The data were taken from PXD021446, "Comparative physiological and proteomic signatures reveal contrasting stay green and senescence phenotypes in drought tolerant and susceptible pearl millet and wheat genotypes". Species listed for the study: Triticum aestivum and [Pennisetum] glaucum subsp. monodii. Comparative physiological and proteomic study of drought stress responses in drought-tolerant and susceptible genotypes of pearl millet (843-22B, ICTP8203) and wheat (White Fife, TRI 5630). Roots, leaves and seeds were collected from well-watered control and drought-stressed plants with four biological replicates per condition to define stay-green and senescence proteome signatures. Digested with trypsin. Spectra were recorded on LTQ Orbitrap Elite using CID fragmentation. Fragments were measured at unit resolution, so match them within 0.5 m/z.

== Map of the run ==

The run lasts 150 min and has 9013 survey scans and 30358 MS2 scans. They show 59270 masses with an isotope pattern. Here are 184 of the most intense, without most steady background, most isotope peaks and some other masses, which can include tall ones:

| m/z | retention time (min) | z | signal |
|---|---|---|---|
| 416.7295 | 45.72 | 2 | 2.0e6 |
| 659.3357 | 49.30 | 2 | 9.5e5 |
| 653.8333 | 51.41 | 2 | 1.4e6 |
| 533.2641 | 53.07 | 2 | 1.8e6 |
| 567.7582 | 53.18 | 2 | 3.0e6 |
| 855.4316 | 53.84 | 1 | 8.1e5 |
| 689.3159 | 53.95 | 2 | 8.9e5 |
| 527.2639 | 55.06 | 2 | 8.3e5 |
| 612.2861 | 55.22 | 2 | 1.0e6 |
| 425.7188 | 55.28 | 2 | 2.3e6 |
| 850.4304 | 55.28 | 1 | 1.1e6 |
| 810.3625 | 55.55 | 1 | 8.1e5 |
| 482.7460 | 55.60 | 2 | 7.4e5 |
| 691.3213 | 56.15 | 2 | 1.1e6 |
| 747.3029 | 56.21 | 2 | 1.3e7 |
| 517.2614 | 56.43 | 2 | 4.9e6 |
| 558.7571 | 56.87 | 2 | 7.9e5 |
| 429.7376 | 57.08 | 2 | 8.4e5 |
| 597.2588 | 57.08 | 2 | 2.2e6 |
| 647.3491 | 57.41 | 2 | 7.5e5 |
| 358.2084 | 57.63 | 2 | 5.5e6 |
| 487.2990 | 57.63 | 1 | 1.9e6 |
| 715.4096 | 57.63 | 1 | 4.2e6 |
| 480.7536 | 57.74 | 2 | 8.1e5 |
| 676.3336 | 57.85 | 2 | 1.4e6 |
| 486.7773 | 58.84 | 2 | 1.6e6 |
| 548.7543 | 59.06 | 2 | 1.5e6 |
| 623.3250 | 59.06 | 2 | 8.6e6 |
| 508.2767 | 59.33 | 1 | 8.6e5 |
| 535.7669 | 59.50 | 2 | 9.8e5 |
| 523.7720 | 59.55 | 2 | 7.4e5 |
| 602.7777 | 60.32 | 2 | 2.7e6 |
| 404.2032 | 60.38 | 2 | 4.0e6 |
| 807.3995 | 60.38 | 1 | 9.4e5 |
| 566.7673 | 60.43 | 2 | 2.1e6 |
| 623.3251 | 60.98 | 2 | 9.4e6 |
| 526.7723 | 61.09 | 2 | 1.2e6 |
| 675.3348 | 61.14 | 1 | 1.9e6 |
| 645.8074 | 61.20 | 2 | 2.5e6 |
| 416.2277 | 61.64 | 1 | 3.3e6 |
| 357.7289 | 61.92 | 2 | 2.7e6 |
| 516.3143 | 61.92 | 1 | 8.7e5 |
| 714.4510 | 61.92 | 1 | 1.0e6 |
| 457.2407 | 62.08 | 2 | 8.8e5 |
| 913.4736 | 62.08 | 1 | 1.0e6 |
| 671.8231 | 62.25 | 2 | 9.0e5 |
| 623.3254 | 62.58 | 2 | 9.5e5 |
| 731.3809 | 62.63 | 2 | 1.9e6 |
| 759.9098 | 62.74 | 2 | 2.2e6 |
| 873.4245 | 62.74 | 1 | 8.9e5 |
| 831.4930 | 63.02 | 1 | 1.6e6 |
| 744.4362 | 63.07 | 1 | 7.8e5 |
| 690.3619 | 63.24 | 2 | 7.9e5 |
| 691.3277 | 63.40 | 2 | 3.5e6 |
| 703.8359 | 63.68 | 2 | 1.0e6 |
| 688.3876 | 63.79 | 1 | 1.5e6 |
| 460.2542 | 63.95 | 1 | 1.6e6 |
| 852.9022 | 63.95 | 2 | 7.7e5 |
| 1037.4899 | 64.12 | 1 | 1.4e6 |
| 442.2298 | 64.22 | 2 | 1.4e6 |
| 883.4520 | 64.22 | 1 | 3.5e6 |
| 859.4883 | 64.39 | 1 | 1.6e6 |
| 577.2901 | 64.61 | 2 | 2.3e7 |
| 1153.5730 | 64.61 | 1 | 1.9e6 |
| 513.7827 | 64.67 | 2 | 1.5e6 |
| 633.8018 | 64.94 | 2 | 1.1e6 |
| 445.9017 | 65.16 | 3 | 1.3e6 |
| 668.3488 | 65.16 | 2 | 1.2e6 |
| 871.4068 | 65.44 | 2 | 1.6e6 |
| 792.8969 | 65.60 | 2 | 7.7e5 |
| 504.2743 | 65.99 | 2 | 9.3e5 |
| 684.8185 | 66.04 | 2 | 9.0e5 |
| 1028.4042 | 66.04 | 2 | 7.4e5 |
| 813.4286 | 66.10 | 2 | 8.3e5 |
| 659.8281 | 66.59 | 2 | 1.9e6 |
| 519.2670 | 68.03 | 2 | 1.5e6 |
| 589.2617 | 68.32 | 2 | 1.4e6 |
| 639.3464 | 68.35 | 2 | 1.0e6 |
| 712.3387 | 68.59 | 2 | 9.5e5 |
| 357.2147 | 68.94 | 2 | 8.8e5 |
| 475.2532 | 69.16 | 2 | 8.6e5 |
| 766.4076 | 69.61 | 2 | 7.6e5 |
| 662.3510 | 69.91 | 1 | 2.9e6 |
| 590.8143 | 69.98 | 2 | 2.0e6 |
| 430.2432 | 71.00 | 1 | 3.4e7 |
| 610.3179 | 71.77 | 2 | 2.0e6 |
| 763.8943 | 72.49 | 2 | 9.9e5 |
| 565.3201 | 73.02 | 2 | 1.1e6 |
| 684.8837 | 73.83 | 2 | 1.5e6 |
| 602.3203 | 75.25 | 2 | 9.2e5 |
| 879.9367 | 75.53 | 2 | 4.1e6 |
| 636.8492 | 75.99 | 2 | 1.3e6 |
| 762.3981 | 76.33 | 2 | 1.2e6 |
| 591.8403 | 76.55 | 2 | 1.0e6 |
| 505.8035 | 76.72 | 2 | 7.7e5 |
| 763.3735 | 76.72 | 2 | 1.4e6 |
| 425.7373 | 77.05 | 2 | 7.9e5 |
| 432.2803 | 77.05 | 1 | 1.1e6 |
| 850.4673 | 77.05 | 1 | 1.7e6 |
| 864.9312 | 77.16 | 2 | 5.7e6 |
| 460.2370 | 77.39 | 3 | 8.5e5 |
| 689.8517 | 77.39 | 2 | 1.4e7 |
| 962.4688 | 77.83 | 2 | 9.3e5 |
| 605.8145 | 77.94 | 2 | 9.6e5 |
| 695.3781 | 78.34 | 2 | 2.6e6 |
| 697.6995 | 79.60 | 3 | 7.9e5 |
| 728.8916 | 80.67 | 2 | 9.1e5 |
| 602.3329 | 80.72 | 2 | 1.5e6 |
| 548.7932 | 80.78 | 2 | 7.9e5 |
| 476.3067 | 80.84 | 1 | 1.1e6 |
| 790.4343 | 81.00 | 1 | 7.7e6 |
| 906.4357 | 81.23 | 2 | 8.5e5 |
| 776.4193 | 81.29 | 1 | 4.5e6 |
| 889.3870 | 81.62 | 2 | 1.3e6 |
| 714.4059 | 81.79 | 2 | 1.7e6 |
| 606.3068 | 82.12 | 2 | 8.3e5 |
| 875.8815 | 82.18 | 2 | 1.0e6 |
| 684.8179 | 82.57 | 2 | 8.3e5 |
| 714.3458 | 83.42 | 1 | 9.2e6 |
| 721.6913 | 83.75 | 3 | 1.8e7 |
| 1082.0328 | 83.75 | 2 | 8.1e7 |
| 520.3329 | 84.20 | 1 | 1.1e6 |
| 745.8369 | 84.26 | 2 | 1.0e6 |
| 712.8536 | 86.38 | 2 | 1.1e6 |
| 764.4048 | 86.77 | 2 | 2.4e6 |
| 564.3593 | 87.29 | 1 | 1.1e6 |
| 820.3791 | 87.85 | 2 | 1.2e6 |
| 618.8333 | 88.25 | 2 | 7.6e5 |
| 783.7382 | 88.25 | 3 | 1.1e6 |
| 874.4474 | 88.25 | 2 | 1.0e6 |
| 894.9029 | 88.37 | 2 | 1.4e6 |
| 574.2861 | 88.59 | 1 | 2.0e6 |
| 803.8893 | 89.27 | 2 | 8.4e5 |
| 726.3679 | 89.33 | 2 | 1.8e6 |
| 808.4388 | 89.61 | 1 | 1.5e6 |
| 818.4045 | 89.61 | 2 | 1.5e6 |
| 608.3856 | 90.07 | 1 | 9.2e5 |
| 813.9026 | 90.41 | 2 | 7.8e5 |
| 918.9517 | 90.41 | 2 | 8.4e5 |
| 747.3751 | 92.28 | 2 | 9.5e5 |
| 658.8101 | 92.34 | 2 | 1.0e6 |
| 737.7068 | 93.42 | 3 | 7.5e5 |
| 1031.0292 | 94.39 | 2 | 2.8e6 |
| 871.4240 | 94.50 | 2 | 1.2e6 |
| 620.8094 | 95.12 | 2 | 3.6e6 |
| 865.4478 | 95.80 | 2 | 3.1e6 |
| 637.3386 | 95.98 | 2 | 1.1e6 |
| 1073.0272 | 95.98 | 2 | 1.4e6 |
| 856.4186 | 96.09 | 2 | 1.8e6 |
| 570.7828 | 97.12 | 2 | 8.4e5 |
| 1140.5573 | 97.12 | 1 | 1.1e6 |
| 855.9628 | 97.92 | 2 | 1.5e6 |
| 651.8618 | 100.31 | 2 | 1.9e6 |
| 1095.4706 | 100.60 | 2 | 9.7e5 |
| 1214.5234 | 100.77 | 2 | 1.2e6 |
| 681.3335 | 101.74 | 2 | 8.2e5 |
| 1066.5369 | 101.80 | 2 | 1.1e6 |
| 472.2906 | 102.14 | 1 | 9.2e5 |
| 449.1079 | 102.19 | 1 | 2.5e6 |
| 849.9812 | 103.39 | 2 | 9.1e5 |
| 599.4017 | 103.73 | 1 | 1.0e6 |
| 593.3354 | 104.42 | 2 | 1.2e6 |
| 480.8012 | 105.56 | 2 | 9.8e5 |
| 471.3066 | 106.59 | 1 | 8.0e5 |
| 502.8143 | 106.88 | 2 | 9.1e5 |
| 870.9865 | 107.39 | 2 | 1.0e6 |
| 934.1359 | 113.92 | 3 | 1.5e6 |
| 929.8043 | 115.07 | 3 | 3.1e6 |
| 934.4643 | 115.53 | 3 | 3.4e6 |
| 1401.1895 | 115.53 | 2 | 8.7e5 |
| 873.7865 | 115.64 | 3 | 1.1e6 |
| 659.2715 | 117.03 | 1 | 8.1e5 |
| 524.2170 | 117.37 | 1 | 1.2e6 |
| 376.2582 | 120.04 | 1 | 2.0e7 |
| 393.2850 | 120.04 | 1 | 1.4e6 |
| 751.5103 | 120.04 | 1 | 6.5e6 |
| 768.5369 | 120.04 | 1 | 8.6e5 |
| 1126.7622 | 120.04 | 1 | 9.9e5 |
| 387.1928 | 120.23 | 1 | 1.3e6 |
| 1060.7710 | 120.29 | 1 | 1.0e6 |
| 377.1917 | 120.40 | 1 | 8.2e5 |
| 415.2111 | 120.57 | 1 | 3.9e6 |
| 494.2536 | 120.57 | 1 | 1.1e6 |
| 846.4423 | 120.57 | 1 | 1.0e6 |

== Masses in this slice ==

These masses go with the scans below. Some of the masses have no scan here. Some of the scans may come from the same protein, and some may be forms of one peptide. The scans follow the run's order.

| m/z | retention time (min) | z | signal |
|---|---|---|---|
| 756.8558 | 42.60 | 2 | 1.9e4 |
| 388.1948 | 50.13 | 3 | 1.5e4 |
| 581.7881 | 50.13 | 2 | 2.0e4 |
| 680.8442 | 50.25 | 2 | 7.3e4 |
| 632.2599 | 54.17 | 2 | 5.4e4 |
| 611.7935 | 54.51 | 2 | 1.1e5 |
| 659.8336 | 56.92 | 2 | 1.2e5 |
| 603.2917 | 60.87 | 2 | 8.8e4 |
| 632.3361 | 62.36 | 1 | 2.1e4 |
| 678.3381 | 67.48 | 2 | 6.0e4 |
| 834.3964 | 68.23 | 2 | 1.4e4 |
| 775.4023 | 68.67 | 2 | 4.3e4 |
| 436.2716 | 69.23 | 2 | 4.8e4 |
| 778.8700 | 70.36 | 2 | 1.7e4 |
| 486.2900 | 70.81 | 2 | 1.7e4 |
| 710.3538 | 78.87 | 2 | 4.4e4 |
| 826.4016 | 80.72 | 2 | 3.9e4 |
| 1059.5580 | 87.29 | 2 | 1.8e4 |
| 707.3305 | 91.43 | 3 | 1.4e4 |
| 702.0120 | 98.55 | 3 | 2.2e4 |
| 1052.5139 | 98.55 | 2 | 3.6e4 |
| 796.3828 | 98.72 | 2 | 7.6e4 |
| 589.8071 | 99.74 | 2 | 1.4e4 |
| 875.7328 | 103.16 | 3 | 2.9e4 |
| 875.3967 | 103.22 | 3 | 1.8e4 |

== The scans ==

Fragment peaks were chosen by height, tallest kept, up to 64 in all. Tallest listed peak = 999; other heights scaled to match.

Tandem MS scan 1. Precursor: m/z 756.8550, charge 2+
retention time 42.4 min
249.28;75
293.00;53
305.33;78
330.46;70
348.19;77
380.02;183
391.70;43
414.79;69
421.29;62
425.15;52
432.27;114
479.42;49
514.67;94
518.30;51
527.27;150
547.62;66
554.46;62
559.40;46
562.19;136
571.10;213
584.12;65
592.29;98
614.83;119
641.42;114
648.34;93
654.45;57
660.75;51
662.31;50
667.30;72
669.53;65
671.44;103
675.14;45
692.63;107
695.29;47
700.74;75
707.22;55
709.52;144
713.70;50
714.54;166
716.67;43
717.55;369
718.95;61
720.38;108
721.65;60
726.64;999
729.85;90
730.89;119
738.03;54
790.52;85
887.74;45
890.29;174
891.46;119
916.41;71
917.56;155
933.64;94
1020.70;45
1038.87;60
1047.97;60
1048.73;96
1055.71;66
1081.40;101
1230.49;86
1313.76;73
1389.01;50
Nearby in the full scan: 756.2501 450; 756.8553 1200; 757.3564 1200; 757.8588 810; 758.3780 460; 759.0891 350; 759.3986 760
Best hit: EAELHSQK(+43.01)DQER
Assignment confidence: 80%
Runners-up: none in contention
Protein: Heat shock 70 kDa protein, mitochondrial (LOC123070845, A0A9R1JV72, Triticum aestivum), if the peptide is right
Peaks accounted for: 425.15 (b4-H2O); 432.27 (y3); 562.19 (b5-H2O); 592.29 (y9++); 667.30 (b6); 692.63 (y11++); 916.41 (y7-NH3); 933.64 (y7); 1081.40 (b9)

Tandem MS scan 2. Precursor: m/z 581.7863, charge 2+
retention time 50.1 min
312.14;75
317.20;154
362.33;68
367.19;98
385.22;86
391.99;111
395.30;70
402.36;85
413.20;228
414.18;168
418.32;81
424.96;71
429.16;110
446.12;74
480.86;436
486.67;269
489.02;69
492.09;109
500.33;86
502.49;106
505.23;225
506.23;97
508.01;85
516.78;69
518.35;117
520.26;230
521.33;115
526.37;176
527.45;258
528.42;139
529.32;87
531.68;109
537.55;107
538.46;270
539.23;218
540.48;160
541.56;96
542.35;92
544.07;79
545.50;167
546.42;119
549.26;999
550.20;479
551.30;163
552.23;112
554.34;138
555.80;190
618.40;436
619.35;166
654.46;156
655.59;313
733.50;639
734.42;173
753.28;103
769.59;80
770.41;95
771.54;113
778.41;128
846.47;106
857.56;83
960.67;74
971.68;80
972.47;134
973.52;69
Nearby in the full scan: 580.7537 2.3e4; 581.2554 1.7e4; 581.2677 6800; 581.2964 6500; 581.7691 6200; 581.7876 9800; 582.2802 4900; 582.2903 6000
Best hit: SDNIDLSKDR
Assignment confidence: 85%
Runners-up: none in contention
Protein: Heat shock 70 kDa protein, mitochondrial (LOC123070845, A0A9R1JV72, Triticum aestivum)
Peaks accounted for: 317.20 (b3); 402.36 (a4); 413.20 (b4-NH3); 418.32 (y3); 480.86 (y8++); 505.23 (y4); 506.23 (y4 iso1); 538.46 (y9++); 618.40 (y5); 619.35 (y5 iso1); 733.50 (y6); 734.42 (y6 iso1); 846.47 (y7); 960.67 (y8)

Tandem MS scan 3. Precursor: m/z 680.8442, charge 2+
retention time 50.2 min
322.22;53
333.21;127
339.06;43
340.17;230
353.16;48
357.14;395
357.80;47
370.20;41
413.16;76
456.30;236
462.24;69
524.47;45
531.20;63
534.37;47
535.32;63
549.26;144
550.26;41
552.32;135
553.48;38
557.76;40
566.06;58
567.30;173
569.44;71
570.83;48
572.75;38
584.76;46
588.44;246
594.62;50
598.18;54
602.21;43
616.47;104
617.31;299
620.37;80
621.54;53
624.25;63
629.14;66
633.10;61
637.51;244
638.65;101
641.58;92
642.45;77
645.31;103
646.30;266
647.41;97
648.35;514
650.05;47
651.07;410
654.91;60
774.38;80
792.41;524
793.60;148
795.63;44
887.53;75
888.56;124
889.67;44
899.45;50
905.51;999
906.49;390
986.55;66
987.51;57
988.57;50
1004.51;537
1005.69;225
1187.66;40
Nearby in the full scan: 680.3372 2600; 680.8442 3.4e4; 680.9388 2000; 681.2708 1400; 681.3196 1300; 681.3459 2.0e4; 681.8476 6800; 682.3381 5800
Best hit: NAK(+43.01)VIENSEGTR
Assignment confidence: 75%
Runners-up: (+43.01)-NAKVIENSEGTR, 15%
The fragments leave the site open.
Protein: Heat shock 70 kDa protein, mitochondrial (LOC123070845, A0A9R1JV72, Triticum aestivum)
Fragments explained for the first candidate: 333.21 (y3); 340.17 (b3-NH3); 357.14 (b3); 456.30 (b4); 462.24 (y4); 531.20 (y5-H2O); 549.26 (y5); 550.26 (y5 iso1); 552.32 (b5-NH3); 553.48 (b5-NH3 iso1); 569.44 (b5); 588.44 (y10++); 645.31 (y6-H2O); 646.30 (y6-NH3); 647.41 (y6-NH3 iso1); 774.38 (y7-H2O); 792.41 (y7); 793.60 (y7 iso1); 887.53 (y8-H2O); 899.45 (b8); 905.51 (y8); 906.49 (y8 iso1); 986.55 (y9-H2O); 1004.51 (y9); 1005.69 (y9 iso1)

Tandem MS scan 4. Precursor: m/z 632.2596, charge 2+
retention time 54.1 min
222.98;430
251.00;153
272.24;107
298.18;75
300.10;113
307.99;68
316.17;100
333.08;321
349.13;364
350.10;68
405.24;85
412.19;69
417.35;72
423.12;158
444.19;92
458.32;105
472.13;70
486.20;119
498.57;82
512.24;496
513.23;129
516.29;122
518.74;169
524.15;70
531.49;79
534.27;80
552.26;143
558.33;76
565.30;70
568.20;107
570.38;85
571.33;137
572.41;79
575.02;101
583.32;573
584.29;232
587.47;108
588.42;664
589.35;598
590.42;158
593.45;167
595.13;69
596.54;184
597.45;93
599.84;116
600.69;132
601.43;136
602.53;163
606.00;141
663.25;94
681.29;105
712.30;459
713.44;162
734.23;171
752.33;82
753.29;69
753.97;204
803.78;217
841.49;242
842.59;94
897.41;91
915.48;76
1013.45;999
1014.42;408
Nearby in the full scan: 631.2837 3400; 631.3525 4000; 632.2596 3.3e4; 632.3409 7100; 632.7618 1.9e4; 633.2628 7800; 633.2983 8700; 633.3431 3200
Best hit: SYGDEEAYSSR
Assignment confidence: 99%
Runners-up: none in contention
Protein: ENTH domain-containing protein (LOC123146037, A0A3B6QKE9, Triticum aestivum)
Peaks accounted for: 222.98 (a2); 251.00 (b2); 307.99 (b3); 349.13 (y3); 350.10 (y3 iso1); 412.19 (y7-H2O++); 423.12 (b4); 512.24 (y4); 513.23 (y4 iso1); 524.15 (a5); 534.27 (b5-H2O); 552.26 (b5); 565.30 (y5-H2O); 583.32 (y5); 584.29 (y5 iso1); 663.25 (b6-H2O); 681.29 (b6); 712.30 (y6); 713.44 (y6 iso1); 734.23 (b7-H2O); 752.33 (b7); 841.49 (y7); 842.59 (y7 iso1); 897.41 (b8-H2O); 915.48 (b8); 1013.45 (y9); 1014.42 (y9 iso1)

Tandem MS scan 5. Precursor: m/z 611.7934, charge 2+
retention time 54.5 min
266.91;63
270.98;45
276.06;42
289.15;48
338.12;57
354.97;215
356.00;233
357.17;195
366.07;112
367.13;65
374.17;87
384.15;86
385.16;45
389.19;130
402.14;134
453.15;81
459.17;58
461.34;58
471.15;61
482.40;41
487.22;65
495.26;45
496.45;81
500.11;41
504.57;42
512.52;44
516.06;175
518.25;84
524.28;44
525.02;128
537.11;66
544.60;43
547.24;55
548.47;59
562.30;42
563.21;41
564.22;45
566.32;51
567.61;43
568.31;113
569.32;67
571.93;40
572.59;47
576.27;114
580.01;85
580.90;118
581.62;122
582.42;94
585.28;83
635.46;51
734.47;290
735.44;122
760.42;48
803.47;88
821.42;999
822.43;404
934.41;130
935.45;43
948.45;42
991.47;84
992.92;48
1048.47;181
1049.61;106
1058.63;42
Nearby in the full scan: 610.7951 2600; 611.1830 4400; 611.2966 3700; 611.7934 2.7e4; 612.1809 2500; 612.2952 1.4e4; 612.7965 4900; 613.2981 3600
Best hit: SSGGLSESEIEK
Assignment confidence: 99%
Runners-up: none in contention
Protein: Heat shock 70 kDa protein, mitochondrial (LOC123070845, A0A9R1JV72, Triticum aestivum)
Peaks accounted for: 270.98 (b4-H2O); 276.06 (y2); 289.15 (b4); 374.17 (a5); 384.15 (b5-H2O); 389.19 (y3); 402.14 (b5); 471.15 (b6-H2O); 496.45 (y9++); 518.25 (y4); 568.31 (y11++); 821.42 (y7); 822.43 (y7 iso1); 934.41 (y8); 935.45 (y8 iso1); 991.47 (y9); 1048.47 (y10); 1049.61 (y10 iso1)

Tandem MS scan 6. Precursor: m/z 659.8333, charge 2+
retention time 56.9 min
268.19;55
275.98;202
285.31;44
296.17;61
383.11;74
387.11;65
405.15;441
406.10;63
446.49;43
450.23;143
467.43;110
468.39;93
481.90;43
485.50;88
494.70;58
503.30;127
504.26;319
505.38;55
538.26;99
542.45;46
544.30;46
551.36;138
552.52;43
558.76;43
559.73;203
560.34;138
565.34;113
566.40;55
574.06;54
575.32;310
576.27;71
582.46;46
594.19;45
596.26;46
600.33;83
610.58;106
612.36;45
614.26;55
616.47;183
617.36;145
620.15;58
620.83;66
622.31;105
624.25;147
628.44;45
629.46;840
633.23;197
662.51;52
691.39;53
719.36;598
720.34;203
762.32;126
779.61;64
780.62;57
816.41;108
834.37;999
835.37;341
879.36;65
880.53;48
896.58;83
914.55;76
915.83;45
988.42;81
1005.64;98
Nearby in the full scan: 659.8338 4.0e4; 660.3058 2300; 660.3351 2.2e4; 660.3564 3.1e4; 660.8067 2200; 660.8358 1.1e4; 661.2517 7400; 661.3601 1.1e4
Best hit: EALK(+43.01)DGSAVETR
Assignment confidence: 90%
Runners-up: none in contention
Protein: non-specific serine/threonine protein kinase (LOC123165403, A0A3B6RGW1, Triticum aestivum)
Peaks accounted for: 296.17 (b3-H2O); 387.11 (y3-H2O); 405.15 (y3); 406.10 (y3 iso1); 503.30 (y9++); 504.26 (y4); 505.38 (y4 iso1); 559.73 (y10++); 575.32 (y5); 576.27 (y5 iso1); 600.33 (b5); 719.36 (y7); 720.34 (y7 iso1); 816.41 (y8-H2O); 834.37 (y8); 835.37 (y8 iso1); 914.55 (b9); 988.42 (y9-NH3)

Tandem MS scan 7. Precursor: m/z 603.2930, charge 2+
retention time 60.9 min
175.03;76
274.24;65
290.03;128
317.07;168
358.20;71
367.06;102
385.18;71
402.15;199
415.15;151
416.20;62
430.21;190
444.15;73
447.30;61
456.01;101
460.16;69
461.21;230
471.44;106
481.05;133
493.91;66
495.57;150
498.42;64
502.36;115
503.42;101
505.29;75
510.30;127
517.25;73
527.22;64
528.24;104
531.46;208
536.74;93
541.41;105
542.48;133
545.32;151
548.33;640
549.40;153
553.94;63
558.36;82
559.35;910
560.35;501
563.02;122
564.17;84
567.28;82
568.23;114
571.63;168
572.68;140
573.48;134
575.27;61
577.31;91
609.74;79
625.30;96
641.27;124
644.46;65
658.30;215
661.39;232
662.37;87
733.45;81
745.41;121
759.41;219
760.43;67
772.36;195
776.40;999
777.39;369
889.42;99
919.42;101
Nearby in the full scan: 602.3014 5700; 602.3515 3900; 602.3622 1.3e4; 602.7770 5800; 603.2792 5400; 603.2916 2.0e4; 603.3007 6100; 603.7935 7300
Compared with scan 2, this peptide measures about 43.01 Da heavier. Recurring here: that scan's b3. Shifted by that mass: scan 2's y3 to 461.21, y4 to 548.33, y5 to 661.39, y6 to 776.40, y7 to 889.42.
Best hit: SDNIDLSK(+43.01)DR
Assignment confidence: 90%
Runners-up: none in contention
Protein: Heat shock 70 kDa protein, mitochondrial (LOC123070845, A0A9R1JV72, Triticum aestivum)
Peaks accounted for: 290.03 (y2); 317.07 (b3); 402.15 (a4); 430.21 (b4); 444.15 (y3-NH3); 461.21 (y3); 502.36 (y8++); 517.25 (a5); 527.22 (b5-H2O); 528.24 (b5-NH3); 545.32 (b5); 548.33 (y4); 549.40 (y4 iso1); 641.27 (b6-NH3); 644.46 (y5-NH3); 658.30 (b6); 661.39 (y5); 662.37 (y5 iso1); 745.41 (b7); 759.41 (y6-NH3); 760.43 (y6-NH3 iso1); 776.40 (y6); 777.39 (y6 iso1); 889.42 (y7)

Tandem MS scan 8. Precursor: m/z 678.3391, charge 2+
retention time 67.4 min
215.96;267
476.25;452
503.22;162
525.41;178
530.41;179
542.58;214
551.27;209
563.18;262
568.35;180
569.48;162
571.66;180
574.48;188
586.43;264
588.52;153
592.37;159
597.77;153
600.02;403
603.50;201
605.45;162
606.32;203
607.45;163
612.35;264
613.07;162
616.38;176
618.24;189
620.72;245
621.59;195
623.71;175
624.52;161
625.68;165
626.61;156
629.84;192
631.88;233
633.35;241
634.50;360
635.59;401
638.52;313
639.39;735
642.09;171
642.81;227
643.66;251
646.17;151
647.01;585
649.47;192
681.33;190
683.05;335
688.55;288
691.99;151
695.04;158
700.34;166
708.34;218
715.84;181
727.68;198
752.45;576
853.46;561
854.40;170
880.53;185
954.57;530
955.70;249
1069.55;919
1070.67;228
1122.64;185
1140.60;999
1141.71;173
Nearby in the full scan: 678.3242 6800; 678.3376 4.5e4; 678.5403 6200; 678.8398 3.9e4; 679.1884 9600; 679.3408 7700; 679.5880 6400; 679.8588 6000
Best hit: NTADTTIYSIEK
Assignment confidence: 99%
Runners-up: none in contention
Protein: Heat shock 70 kDa protein, mitochondrial (LOC123070845, A0A9R1JV72, Triticum aestivum)
Peaks accounted for: 476.25 (y4); 503.22 (b5); 639.39 (y5); 700.34 (b7-NH3); 752.45 (y6); 853.46 (y7); 854.40 (y7 iso1); 880.53 (b8); 954.57 (y8); 955.70 (y8 iso1); 1069.55 (y9); 1070.67 (y9 iso1); 1140.60 (y10); 1141.71 (y10 iso1)

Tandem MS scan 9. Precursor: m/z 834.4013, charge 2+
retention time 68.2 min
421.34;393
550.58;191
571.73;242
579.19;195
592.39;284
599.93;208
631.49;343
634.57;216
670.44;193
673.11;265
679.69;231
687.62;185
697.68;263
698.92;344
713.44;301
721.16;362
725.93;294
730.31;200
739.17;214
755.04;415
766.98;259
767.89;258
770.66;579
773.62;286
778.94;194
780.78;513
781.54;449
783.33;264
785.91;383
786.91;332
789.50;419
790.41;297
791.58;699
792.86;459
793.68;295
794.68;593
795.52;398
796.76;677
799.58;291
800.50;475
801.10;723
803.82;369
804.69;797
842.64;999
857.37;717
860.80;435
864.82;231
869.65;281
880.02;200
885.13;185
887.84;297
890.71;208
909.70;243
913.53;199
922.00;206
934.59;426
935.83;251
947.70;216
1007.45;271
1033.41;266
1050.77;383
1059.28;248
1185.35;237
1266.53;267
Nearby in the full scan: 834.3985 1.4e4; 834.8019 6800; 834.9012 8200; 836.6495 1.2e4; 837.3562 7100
Best hit: SSGGLSESEIEK(+43.01)M(+15.99)VR
Assignment confidence: 40%
Runners-up: none in contention
Protein: Heat shock 70 kDa protein, mitochondrial (LOC123070845, A0A9R1JV72, Triticum aestivum), if the peptide is right
Peaks accounted for: 421.34 (y3); 592.39 (y4); 947.70 (b10); 1050.77 (y8); 1266.53 (y10)

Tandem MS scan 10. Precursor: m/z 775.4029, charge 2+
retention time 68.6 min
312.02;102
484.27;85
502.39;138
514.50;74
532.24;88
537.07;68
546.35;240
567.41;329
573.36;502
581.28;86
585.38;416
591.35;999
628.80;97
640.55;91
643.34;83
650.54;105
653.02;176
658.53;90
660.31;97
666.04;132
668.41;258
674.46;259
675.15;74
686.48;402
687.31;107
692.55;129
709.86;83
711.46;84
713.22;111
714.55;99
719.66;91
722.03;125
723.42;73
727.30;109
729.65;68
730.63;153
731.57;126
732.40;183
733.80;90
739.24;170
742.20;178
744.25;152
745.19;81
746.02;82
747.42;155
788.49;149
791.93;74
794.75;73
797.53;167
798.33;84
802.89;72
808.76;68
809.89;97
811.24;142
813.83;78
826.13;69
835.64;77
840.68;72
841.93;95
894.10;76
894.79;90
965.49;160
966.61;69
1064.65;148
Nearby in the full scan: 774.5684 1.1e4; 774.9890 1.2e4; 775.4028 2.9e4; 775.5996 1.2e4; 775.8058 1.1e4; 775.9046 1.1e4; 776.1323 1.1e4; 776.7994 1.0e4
Best hit: TTPSVVAFSQK(+43.01)GER
Assignment confidence: 75%
Runners-up: none in contention
Protein: Heat shock 70 kDa protein, mitochondrial (LOC123070845, A0A9R1JV72, Triticum aestivum), if the peptide is right
Peaks accounted for: 514.50 (y4-H2O); 532.24 (y4); 567.41 (b6-H2O); 573.36 (y10-H2O++); 585.38 (b6); 643.34 (y5-NH3); 660.31 (y5); 674.46 (y12++); 747.42 (y6); 965.49 (y8); 966.61 (y8 iso1); 1064.65 (y9)

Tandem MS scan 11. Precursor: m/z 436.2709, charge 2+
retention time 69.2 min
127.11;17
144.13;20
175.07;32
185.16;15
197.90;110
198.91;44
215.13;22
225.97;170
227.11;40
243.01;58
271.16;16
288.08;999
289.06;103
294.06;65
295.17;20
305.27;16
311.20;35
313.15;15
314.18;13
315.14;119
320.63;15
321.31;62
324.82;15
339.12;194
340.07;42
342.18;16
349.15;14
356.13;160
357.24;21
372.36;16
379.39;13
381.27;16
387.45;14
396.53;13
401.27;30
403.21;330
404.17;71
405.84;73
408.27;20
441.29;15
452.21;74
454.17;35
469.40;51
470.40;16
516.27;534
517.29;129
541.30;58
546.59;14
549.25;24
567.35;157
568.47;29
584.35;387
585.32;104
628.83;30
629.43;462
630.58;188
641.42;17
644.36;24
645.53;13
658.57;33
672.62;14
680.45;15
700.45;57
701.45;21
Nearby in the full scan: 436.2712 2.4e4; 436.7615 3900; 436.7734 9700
Best hit: K(+43.01)ALIDIR
Assignment confidence: 90%
Runners-up: none in contention
Protein: Heat shock 70 kDa protein, mitochondrial (LOC123070845, A0A9R1JV72, Triticum aestivum)
Peaks accounted for: 144.13 (a1); 175.07 (y1); 215.13 (a2); 225.97 (b2-NH3); 243.01 (b2); 288.08 (y2); 315.14 (y5++); 339.12 (b3-NH3); 356.13 (b3); 357.24 (b3 iso1); 403.21 (y3); 404.17 (y3 iso1); 452.21 (b4-NH3); 469.40 (b4); 470.40 (b4 iso1); 516.27 (y4); 517.29 (y4 iso1); 567.35 (b5-NH3); 568.47 (b5-NH3 iso1); 584.35 (b5); 585.32 (b5 iso1); 629.43 (y5); 630.58 (y5 iso1); 700.45 (y6); 701.45 (y6 iso1)

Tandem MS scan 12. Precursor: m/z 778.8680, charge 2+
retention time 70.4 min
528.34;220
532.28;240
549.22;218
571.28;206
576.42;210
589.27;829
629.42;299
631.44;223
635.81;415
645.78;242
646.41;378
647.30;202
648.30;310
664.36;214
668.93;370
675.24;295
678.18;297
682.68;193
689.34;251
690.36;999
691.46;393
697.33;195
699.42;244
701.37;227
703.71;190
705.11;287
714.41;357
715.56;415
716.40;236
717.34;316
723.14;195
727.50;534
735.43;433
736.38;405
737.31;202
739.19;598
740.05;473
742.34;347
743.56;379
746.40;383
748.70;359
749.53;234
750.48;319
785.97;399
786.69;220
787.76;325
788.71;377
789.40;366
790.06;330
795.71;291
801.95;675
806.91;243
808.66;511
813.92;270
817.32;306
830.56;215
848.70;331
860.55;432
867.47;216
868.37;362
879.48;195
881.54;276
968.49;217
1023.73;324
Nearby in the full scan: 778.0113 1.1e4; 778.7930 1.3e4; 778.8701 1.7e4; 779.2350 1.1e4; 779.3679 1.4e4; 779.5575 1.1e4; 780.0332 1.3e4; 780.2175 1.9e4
Best hit: AFVSEYAVTGNDAGR
Assignment confidence: 99%
Runners-up: none in contention
Protein: non-reducing end alpha-L-arabinofuranosidase (CFC21_065156, A0A9R1H339, Triticum aestivum)
Peaks accounted for: 532.28 (y5); 571.28 (y6-H2O); 589.27 (y6); 690.36 (y7); 691.46 (y7 iso1); 697.33 (b6); 743.56 (y14++); 789.40 (y8); 860.55 (y9); 867.47 (b8); 968.49 (b9); 1023.73 (y10)

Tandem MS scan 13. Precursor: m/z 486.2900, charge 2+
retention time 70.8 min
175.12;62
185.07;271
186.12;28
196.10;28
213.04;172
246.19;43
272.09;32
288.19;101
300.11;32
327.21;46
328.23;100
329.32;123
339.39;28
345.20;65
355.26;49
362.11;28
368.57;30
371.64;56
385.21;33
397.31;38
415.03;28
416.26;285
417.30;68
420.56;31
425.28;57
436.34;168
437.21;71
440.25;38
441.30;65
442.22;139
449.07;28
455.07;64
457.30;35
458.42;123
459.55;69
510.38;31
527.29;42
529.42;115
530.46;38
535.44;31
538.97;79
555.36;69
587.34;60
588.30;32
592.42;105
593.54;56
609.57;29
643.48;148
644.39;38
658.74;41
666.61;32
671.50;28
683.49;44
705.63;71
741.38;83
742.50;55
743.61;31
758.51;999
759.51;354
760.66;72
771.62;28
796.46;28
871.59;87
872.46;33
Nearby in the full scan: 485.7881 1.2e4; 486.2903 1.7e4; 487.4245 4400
Best hit: VLDNLQLR isolated at M+1
Assignment confidence: 90%
Runners-up: none in contention
Peaks accounted for: 175.12 (y1); 185.07 (a2); 288.19 (y2); 328.23 (b3); 416.26 (y3); 417.30 (y3 iso1); 425.28 (b4-NH3); 436.34 (y7++); 442.22 (b4); 529.42 (y4); 530.46 (y4 iso1); 555.36 (b5); 643.48 (y5); 644.39 (y5 iso1); 683.49 (b6); 741.38 (y6-NH3); 758.51 (y6); 759.51 (y6 iso1); 796.46 (b7); 871.59 (y7); 872.46 (y7 iso1)

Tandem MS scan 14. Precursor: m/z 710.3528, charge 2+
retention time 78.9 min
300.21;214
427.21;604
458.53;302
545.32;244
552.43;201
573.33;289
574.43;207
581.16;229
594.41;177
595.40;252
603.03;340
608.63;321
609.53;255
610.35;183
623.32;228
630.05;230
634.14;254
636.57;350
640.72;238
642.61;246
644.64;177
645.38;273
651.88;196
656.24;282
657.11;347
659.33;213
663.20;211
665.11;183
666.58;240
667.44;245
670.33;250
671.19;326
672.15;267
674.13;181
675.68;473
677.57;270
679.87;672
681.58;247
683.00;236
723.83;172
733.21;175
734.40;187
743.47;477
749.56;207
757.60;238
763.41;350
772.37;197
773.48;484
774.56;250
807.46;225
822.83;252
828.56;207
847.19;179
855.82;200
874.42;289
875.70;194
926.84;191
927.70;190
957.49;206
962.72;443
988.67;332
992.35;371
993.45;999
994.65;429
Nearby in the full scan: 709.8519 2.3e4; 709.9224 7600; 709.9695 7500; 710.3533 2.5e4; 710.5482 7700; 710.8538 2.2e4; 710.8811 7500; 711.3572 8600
Best hit: no confident match

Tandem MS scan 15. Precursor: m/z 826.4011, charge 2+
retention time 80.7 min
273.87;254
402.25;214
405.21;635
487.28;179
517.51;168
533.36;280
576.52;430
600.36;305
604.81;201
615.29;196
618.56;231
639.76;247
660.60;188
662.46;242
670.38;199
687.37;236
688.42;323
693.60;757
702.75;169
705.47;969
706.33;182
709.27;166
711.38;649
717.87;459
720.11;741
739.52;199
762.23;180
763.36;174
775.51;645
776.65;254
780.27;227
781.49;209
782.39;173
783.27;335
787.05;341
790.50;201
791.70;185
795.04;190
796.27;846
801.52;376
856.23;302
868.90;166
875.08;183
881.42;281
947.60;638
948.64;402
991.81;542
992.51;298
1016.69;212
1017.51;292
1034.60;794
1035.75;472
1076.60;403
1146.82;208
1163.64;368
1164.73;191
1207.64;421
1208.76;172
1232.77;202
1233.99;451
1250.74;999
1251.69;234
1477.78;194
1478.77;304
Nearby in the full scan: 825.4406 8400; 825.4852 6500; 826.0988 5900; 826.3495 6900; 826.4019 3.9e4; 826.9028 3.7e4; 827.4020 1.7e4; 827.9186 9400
Relative to scan 5, the neutral mass is about 429.22 Da heavier. Shared peaks include that scan's b5. Moved by the same mass, divided by the ion's charge: scan 5's y2 to 705.47 (y5 here), y4 to 947.60 (y7 here), y7 to 1250.74 (y10 here), y11++ to 783.27 (y14++ here).
Best hit: SSGGLSESEIEK(+43.01)MVR
Assignment confidence: 90%
Runners-up: none in contention
Protein: Heat shock 70 kDa protein, mitochondrial (LOC123070845, A0A9R1JV72, Triticum aestivum)
Peaks accounted for: 402.25 (b5); 405.21 (y3); 576.52 (y4); 600.36 (b7-H2O); 687.37 (b8-H2O); 705.47 (y5); 706.33 (y5 iso1); 739.52 (y13++ or b14++); 783.27 (y14++); 801.52 (y6-NH3); 947.60 (y7); 948.64 (y7 iso1); 1016.69 (y8-H2O); 1017.51 (y8-NH3); 1034.60 (y8); 1035.75 (y8 iso1); 1076.60 (b11); 1163.64 (y9); 1164.73 (y9 iso1); 1232.77 (y10-H2O); 1250.74 (y10); 1251.69 (y10 iso1); 1477.78 (b14 or y13)

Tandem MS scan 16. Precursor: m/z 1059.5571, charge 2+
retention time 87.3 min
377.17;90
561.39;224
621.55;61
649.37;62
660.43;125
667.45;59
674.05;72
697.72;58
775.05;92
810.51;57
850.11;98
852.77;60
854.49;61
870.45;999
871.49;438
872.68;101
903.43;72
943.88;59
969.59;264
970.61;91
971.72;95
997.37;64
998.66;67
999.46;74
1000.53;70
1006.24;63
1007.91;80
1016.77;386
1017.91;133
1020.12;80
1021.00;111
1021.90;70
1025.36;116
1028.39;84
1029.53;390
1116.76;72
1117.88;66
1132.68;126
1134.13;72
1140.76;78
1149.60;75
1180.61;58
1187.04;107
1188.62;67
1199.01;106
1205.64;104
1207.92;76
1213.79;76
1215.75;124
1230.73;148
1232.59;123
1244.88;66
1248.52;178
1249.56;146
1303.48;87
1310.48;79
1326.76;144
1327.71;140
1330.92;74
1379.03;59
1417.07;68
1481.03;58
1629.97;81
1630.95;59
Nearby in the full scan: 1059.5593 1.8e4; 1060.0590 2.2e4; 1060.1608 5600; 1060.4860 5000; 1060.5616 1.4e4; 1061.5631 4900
Best hit: NYVISNTGEK(+43.01)VPIVDLEGK
Assignment confidence: 40%
Runners-up: none in contention
Protein: protein-disulfide reductase (NRX1-2BL, A0A6G7MC48, Triticum aestivum), if the peptide is right
Peaks accounted for: 377.17 (b3); 561.39 (y5); 660.43 (y6); 870.45 (y8); 871.49 (y8 iso1); 969.59 (y9); 970.61 (y9 iso1); 1132.68 (b10-NH3); 1140.76 (y10); 1149.60 (b10); 1230.73 (b11-H2O); 1248.52 (b11); 1249.56 (b11 iso1); 1326.76 (y12)

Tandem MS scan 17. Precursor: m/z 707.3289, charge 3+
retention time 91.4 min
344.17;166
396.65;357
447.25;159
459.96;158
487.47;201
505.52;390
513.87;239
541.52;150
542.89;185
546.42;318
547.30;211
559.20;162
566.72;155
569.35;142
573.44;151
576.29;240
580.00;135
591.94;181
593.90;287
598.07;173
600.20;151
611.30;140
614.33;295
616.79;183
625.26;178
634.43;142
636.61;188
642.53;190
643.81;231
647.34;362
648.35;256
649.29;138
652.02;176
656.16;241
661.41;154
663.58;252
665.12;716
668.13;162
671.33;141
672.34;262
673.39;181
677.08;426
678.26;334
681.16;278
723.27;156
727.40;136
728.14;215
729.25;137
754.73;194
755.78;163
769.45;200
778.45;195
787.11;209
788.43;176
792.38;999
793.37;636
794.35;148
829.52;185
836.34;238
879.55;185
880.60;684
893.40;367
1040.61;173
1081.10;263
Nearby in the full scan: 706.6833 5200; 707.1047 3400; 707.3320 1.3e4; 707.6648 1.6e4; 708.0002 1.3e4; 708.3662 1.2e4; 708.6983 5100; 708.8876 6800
Best hit: (+43.01)-DGKSYSTNLAFTPPEYMR
Assignment confidence: 20%
Runners-up: DGK(+43.01)SYSTNLAFTPPEYMR, 15%
The fragments leave the site open.
Protein: non-specific serine/threonine protein kinase (LOC123165403, A0A3B6RGW1, Triticum aestivum), if the peptide is right
Fragments explained for the first candidate: 344.17 (b3); 396.65 (y6++); 505.52 (b9++); 598.07 (y4); 614.33 (b11++); 665.12 (b12++); 681.16 (b6); 792.38 (y6); 793.37 (y6 iso1); 893.40 (y7); 1040.61 (y8)

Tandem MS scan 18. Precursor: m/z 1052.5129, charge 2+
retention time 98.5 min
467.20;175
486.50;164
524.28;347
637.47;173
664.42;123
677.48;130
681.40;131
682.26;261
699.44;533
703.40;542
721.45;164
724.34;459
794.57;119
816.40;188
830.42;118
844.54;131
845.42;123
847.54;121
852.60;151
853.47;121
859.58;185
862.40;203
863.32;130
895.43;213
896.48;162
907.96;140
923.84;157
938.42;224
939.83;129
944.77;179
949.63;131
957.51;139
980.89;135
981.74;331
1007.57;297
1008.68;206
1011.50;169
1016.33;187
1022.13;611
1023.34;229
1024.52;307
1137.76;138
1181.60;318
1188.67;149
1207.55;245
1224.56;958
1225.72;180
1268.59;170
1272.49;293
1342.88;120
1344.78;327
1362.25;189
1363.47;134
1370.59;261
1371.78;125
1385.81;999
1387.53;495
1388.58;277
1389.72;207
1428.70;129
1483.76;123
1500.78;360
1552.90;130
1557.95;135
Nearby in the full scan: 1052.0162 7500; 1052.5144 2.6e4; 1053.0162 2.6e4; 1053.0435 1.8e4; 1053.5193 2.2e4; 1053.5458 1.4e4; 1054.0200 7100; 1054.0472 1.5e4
Relative to scan 8, the neutral mass is about 748.35 Da heavier. Moved by the same mass: scan 8's y4 to 1224.56 (y10 here), y5 to 1387.53 (y11 here), y6 to 1500.78 (y12 here).
Best hit: NTADTTIYSIEK(+43.01)SLGEYR
Assignment confidence: 90%
Runners-up: none in contention
Protein: Heat shock 70 kDa protein, mitochondrial (LOC123070845, A0A9R1JV72, Triticum aestivum)
Peaks accounted for: 467.20 (y3); 524.28 (y4); 724.34 (y6); 862.40 (b8-H2O); 895.43 (y7); 1024.52 (y8); 1207.55 (y10-NH3); 1224.56 (y10); 1225.72 (y10 iso1); 1387.53 (y11); 1388.58 (y11 iso1); 1483.76 (y12-NH3); 1500.78 (y12)

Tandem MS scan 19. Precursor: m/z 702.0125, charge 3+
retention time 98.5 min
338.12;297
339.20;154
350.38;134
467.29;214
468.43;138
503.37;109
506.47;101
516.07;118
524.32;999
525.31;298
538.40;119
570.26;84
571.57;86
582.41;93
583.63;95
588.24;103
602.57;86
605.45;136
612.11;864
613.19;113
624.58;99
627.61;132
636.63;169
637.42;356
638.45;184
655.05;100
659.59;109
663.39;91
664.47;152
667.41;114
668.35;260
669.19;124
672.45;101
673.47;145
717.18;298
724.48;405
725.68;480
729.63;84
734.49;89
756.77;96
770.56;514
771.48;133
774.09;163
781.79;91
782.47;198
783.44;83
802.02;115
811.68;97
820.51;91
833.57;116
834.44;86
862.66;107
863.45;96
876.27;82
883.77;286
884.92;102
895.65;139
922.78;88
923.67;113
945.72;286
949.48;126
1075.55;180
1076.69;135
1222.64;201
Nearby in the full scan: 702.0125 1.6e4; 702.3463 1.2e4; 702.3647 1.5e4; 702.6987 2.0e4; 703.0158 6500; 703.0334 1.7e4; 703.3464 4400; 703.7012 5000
Same neutral mass as scan 18, at another charge and at about the same time. Shared peaks include that scan's y3, y4, y6 and y7.
Best hit: NTADTTIYSIEK(+43.01)SLGEYR
Assignment confidence: 90%
Runners-up: none in contention
Protein: Heat shock 70 kDa protein, mitochondrial (LOC123070845, A0A9R1JV72, Triticum aestivum)
Peaks accounted for: 338.12 (y2); 467.29 (y3); 503.37 (b5); 524.32 (y4); 525.31 (y4 iso1); 605.45 (b11++); 637.42 (y5); 638.45 (y5 iso1); 724.48 (y6); 725.68 (b13-H2O++); 734.49 (b13++); 895.65 (y7); 949.48 (b9-H2O)

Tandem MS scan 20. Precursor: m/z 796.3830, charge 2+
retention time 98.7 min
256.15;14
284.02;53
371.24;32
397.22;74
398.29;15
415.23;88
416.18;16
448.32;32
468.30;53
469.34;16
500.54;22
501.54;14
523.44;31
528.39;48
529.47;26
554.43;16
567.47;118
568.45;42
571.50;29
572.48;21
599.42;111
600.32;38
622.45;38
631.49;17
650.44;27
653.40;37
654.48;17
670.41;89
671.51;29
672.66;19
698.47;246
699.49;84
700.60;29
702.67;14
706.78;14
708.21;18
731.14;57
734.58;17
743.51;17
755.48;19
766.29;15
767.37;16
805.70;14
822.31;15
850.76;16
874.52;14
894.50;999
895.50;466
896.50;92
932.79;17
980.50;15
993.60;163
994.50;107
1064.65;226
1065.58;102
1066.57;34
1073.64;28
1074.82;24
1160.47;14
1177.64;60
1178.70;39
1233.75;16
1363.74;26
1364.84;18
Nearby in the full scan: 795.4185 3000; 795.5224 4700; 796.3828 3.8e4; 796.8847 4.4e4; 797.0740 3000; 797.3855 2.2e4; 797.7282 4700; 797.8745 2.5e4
Best hit: MPWLAVPFSDSEGR
Assignment confidence: 99%
Runners-up: none in contention
Protein: protein-disulfide reductase (NRX1-2BL, A0A6G7MC48, Triticum aestivum)
Peaks accounted for: 397.22 (b3-H2O); 398.29 (b3-H2O iso1); 415.23 (b3); 416.18 (b3 iso1); 448.32 (y4); 528.39 (b4); 571.50 (a5); 599.42 (b5); 600.32 (b5 iso1); 650.44 (y6); 670.41 (a6); 698.47 (b6); 699.49 (b6 iso1); 731.14 (y13++); 894.50 (y8); 895.50 (y8 iso1); 993.60 (y9); 994.50 (y9 iso1); 1064.65 (y10); 1065.58 (y10 iso1); 1177.64 (y11); 1178.70 (y11 iso1); 1363.74 (y12); 1364.84 (y12 iso1)

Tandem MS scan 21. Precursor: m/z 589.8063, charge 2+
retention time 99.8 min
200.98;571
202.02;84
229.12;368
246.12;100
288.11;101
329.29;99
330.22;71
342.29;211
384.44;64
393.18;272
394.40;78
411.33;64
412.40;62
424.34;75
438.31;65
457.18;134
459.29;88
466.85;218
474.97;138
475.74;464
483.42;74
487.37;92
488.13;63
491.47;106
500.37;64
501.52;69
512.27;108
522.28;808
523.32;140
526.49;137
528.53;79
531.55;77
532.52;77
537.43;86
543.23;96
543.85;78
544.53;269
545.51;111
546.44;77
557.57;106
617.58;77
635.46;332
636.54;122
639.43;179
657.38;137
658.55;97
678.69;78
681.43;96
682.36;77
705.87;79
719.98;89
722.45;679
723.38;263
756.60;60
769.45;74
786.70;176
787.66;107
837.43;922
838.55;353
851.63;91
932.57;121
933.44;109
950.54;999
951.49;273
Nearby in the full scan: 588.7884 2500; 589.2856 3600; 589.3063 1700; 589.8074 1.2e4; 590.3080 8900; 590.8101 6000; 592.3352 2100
Best hit: DILDSLEFAR
Assignment confidence: 99%
Runners-up: none in contention
Protein: non-reducing end alpha-L-arabinofuranosidase (CFC21_065156, A0A9R1H339, Triticum aestivum)
Peaks accounted for: 229.12 (b2); 246.12 (y2); 342.29 (b3); 393.18 (y3); 457.18 (b4); 475.74 (y8++); 522.28 (y4); 523.32 (y4 iso1); 532.52 (y9++); 635.46 (y5); 636.54 (y5 iso1); 639.43 (b6-H2O); 657.38 (b6); 722.45 (y6); 723.38 (y6 iso1); 769.45 (b7-NH3); 837.43 (y7); 838.55 (y7 iso1); 950.54 (y8); 951.49 (y8 iso1)

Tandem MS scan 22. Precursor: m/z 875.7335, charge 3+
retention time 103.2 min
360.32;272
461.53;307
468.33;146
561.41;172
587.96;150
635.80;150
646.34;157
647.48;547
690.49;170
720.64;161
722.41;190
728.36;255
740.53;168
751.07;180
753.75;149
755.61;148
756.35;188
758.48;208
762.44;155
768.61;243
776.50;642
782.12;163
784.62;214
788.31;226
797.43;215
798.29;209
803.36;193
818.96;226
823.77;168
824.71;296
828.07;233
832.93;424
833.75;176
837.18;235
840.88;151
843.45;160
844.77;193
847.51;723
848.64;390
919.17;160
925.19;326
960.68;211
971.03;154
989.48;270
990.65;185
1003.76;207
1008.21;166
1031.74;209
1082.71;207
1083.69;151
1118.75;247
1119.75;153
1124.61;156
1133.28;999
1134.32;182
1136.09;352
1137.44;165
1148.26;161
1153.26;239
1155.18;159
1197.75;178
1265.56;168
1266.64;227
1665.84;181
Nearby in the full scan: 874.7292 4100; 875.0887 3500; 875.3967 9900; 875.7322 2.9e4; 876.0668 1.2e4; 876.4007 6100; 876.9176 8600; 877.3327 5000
Best hit: AVEMDTESDGTEIQSALAEWTGQR isolated at M+1
Assignment confidence: 90%
Runners-up: none in contention
Protein: Glutaredoxin domain-containing protein (LOC542961, A0A3B6B2V5, Triticum aestivum)
Peaks accounted for: 360.32 (y3); 461.53 (y4); 647.48 (y5); 758.48 (b7-H2O or y6-H2O); 776.50 (y6 or b7); 797.43 (b15++); 832.93 (b16++); 847.51 (y7); 848.64 (y7 iso1); 925.19 (b18++ or y17++); 960.68 (y8); 989.48 (y18++ or b19++); 1031.74 (y9); 1082.71 (b20++); 1118.75 (y10); 1119.75 (y10 iso1); 1133.28 (b21++); 1265.56 (b12)

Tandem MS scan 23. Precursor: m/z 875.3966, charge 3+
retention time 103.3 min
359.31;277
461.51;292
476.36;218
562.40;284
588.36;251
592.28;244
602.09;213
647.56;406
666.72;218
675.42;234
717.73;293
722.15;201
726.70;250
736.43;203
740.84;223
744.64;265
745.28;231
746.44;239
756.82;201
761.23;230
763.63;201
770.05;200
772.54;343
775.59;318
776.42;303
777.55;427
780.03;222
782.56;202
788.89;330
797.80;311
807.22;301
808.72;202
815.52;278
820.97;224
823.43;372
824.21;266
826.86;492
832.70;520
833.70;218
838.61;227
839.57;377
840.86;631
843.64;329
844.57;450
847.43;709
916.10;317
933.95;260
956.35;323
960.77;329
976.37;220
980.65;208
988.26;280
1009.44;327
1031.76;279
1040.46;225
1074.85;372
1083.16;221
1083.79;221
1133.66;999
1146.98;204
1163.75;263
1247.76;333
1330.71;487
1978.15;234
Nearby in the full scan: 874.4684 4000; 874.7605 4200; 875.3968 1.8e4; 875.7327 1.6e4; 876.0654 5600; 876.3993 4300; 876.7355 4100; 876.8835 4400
Best hit: AVEMDTESDGTEIQSALAEWTGQR
Assignment confidence: 90%
Runners-up: none in contention
Protein: Glutaredoxin domain-containing protein (LOC542961, A0A3B6B2V5, Triticum aestivum)
Peaks accounted for: 461.51 (y4); 647.56 (y5); 745.28 (y13++ or b14-H2O++); 797.80 (b15++); 847.43 (y7); 916.10 (b18-H2O++ or y17-H2O++); 960.77 (y8); 980.65 (b19-H2O++ or y18-H2O++); 1031.76 (y9); 1040.46 (y19++); 1978.15 (y18 or b19)

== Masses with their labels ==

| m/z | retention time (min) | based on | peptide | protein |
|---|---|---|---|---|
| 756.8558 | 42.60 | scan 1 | EAELHSQK(+43.01)DQER (uncertain) | Heat shock 70 kDa protein, mitochondrial (A0A9R1JV72), if the peptide is right |
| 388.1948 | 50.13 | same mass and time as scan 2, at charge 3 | SDNIDLSKDR | Heat shock 70 kDa protein, mitochondrial (A0A9R1JV72) |
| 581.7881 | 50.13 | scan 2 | SDNIDLSKDR | Heat shock 70 kDa protein, mitochondrial (A0A9R1JV72) |
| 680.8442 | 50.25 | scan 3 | NAK(+43.01)VIENSEGTR (site uncertain) | Heat shock 70 kDa protein, mitochondrial (A0A9R1JV72) |
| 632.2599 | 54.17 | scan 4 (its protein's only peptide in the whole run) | SYGDEEAYSSR | ENTH domain-containing protein (A0A3B6QKE9) (rests on one peptide) |
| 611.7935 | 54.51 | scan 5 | SSGGLSESEIEK | Heat shock 70 kDa protein, mitochondrial (A0A9R1JV72) |
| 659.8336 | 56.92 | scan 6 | EALK(+43.01)DGSAVETR | non-specific serine/threonine protein kinase (A0A3B6RGW1) |
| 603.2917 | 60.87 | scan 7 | SDNIDLSK(+43.01)DR | Heat shock 70 kDa protein, mitochondrial (A0A9R1JV72) |
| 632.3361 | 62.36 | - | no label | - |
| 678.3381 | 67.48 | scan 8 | NTADTTIYSIEK | Heat shock 70 kDa protein, mitochondrial (A0A9R1JV72) |
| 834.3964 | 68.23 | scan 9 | SSGGLSESEIEK(+43.01)M(+15.99)VR (only a guess) | Heat shock 70 kDa protein, mitochondrial (A0A9R1JV72), if the peptide is right |
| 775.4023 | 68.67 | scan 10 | TTPSVVAFSQK(+43.01)GER (uncertain) | Heat shock 70 kDa protein, mitochondrial (A0A9R1JV72), if the peptide is right |
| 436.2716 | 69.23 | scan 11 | K(+43.01)ALIDIR | Heat shock 70 kDa protein, mitochondrial (A0A9R1JV72) |
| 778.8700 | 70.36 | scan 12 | AFVSEYAVTGNDAGR | non-reducing end alpha-L-arabinofuranosidase (A0A9R1H339) |
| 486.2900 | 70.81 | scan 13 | VLDNLQLR isolated at M+1 | - |
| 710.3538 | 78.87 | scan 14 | no label | - |
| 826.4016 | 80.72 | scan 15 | SSGGLSESEIEK(+43.01)MVR | Heat shock 70 kDa protein, mitochondrial (A0A9R1JV72) |
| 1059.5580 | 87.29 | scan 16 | NYVISNTGEK(+43.01)VPIVDLEGK (only a guess) | NRX1-2BL, if the peptide is right |
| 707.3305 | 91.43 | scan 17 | (+43.01)-DGKSYSTNLAFTPPEYMR (only a guess) | non-specific serine/threonine protein kinase (A0A3B6RGW1), if the peptide is right |
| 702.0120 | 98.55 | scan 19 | NTADTTIYSIEK(+43.01)SLGEYR | Heat shock 70 kDa protein, mitochondrial (A0A9R1JV72) |
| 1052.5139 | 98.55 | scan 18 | NTADTTIYSIEK(+43.01)SLGEYR | Heat shock 70 kDa protein, mitochondrial (A0A9R1JV72) |
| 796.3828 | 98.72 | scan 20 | MPWLAVPFSDSEGR | NRX1-2BL |
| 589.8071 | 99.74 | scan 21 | DILDSLEFAR | non-reducing end alpha-L-arabinofuranosidase (A0A9R1H339) |
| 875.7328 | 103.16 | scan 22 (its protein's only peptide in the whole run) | AVEMDTESDGTEIQSALAEWTGQR isolated at M+1 | Glutaredoxin domain-containing protein (A0A3B6B2V5) (rests on one peptide) |
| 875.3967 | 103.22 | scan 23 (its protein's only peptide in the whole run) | AVEMDTESDGTEIQSALAEWTGQR | Glutaredoxin domain-containing protein (A0A3B6B2V5) (rests on one peptide) |

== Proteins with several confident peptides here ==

- Scans 2, 3, 5, 7, 8, 11, 15, 18 and 19: 7 peptides of Heat shock 70 kDa protein, mitochondrial (LOC123070845, A0A9R1JV72, Triticum aestivum). These scans cover residues 73-84, 292-301, 548-562 and 575-599 of its 684 residues. Scans 1, 9 and 10 may belong here too.
- Scans 12 and 21: 2 peptides of non-reducing end alpha-L-arabinofuranosidase (CFC21_065156, A0A9R1H339, Triticum aestivum). These scans cover residues 341-350 and 453-467 of its 658 residues.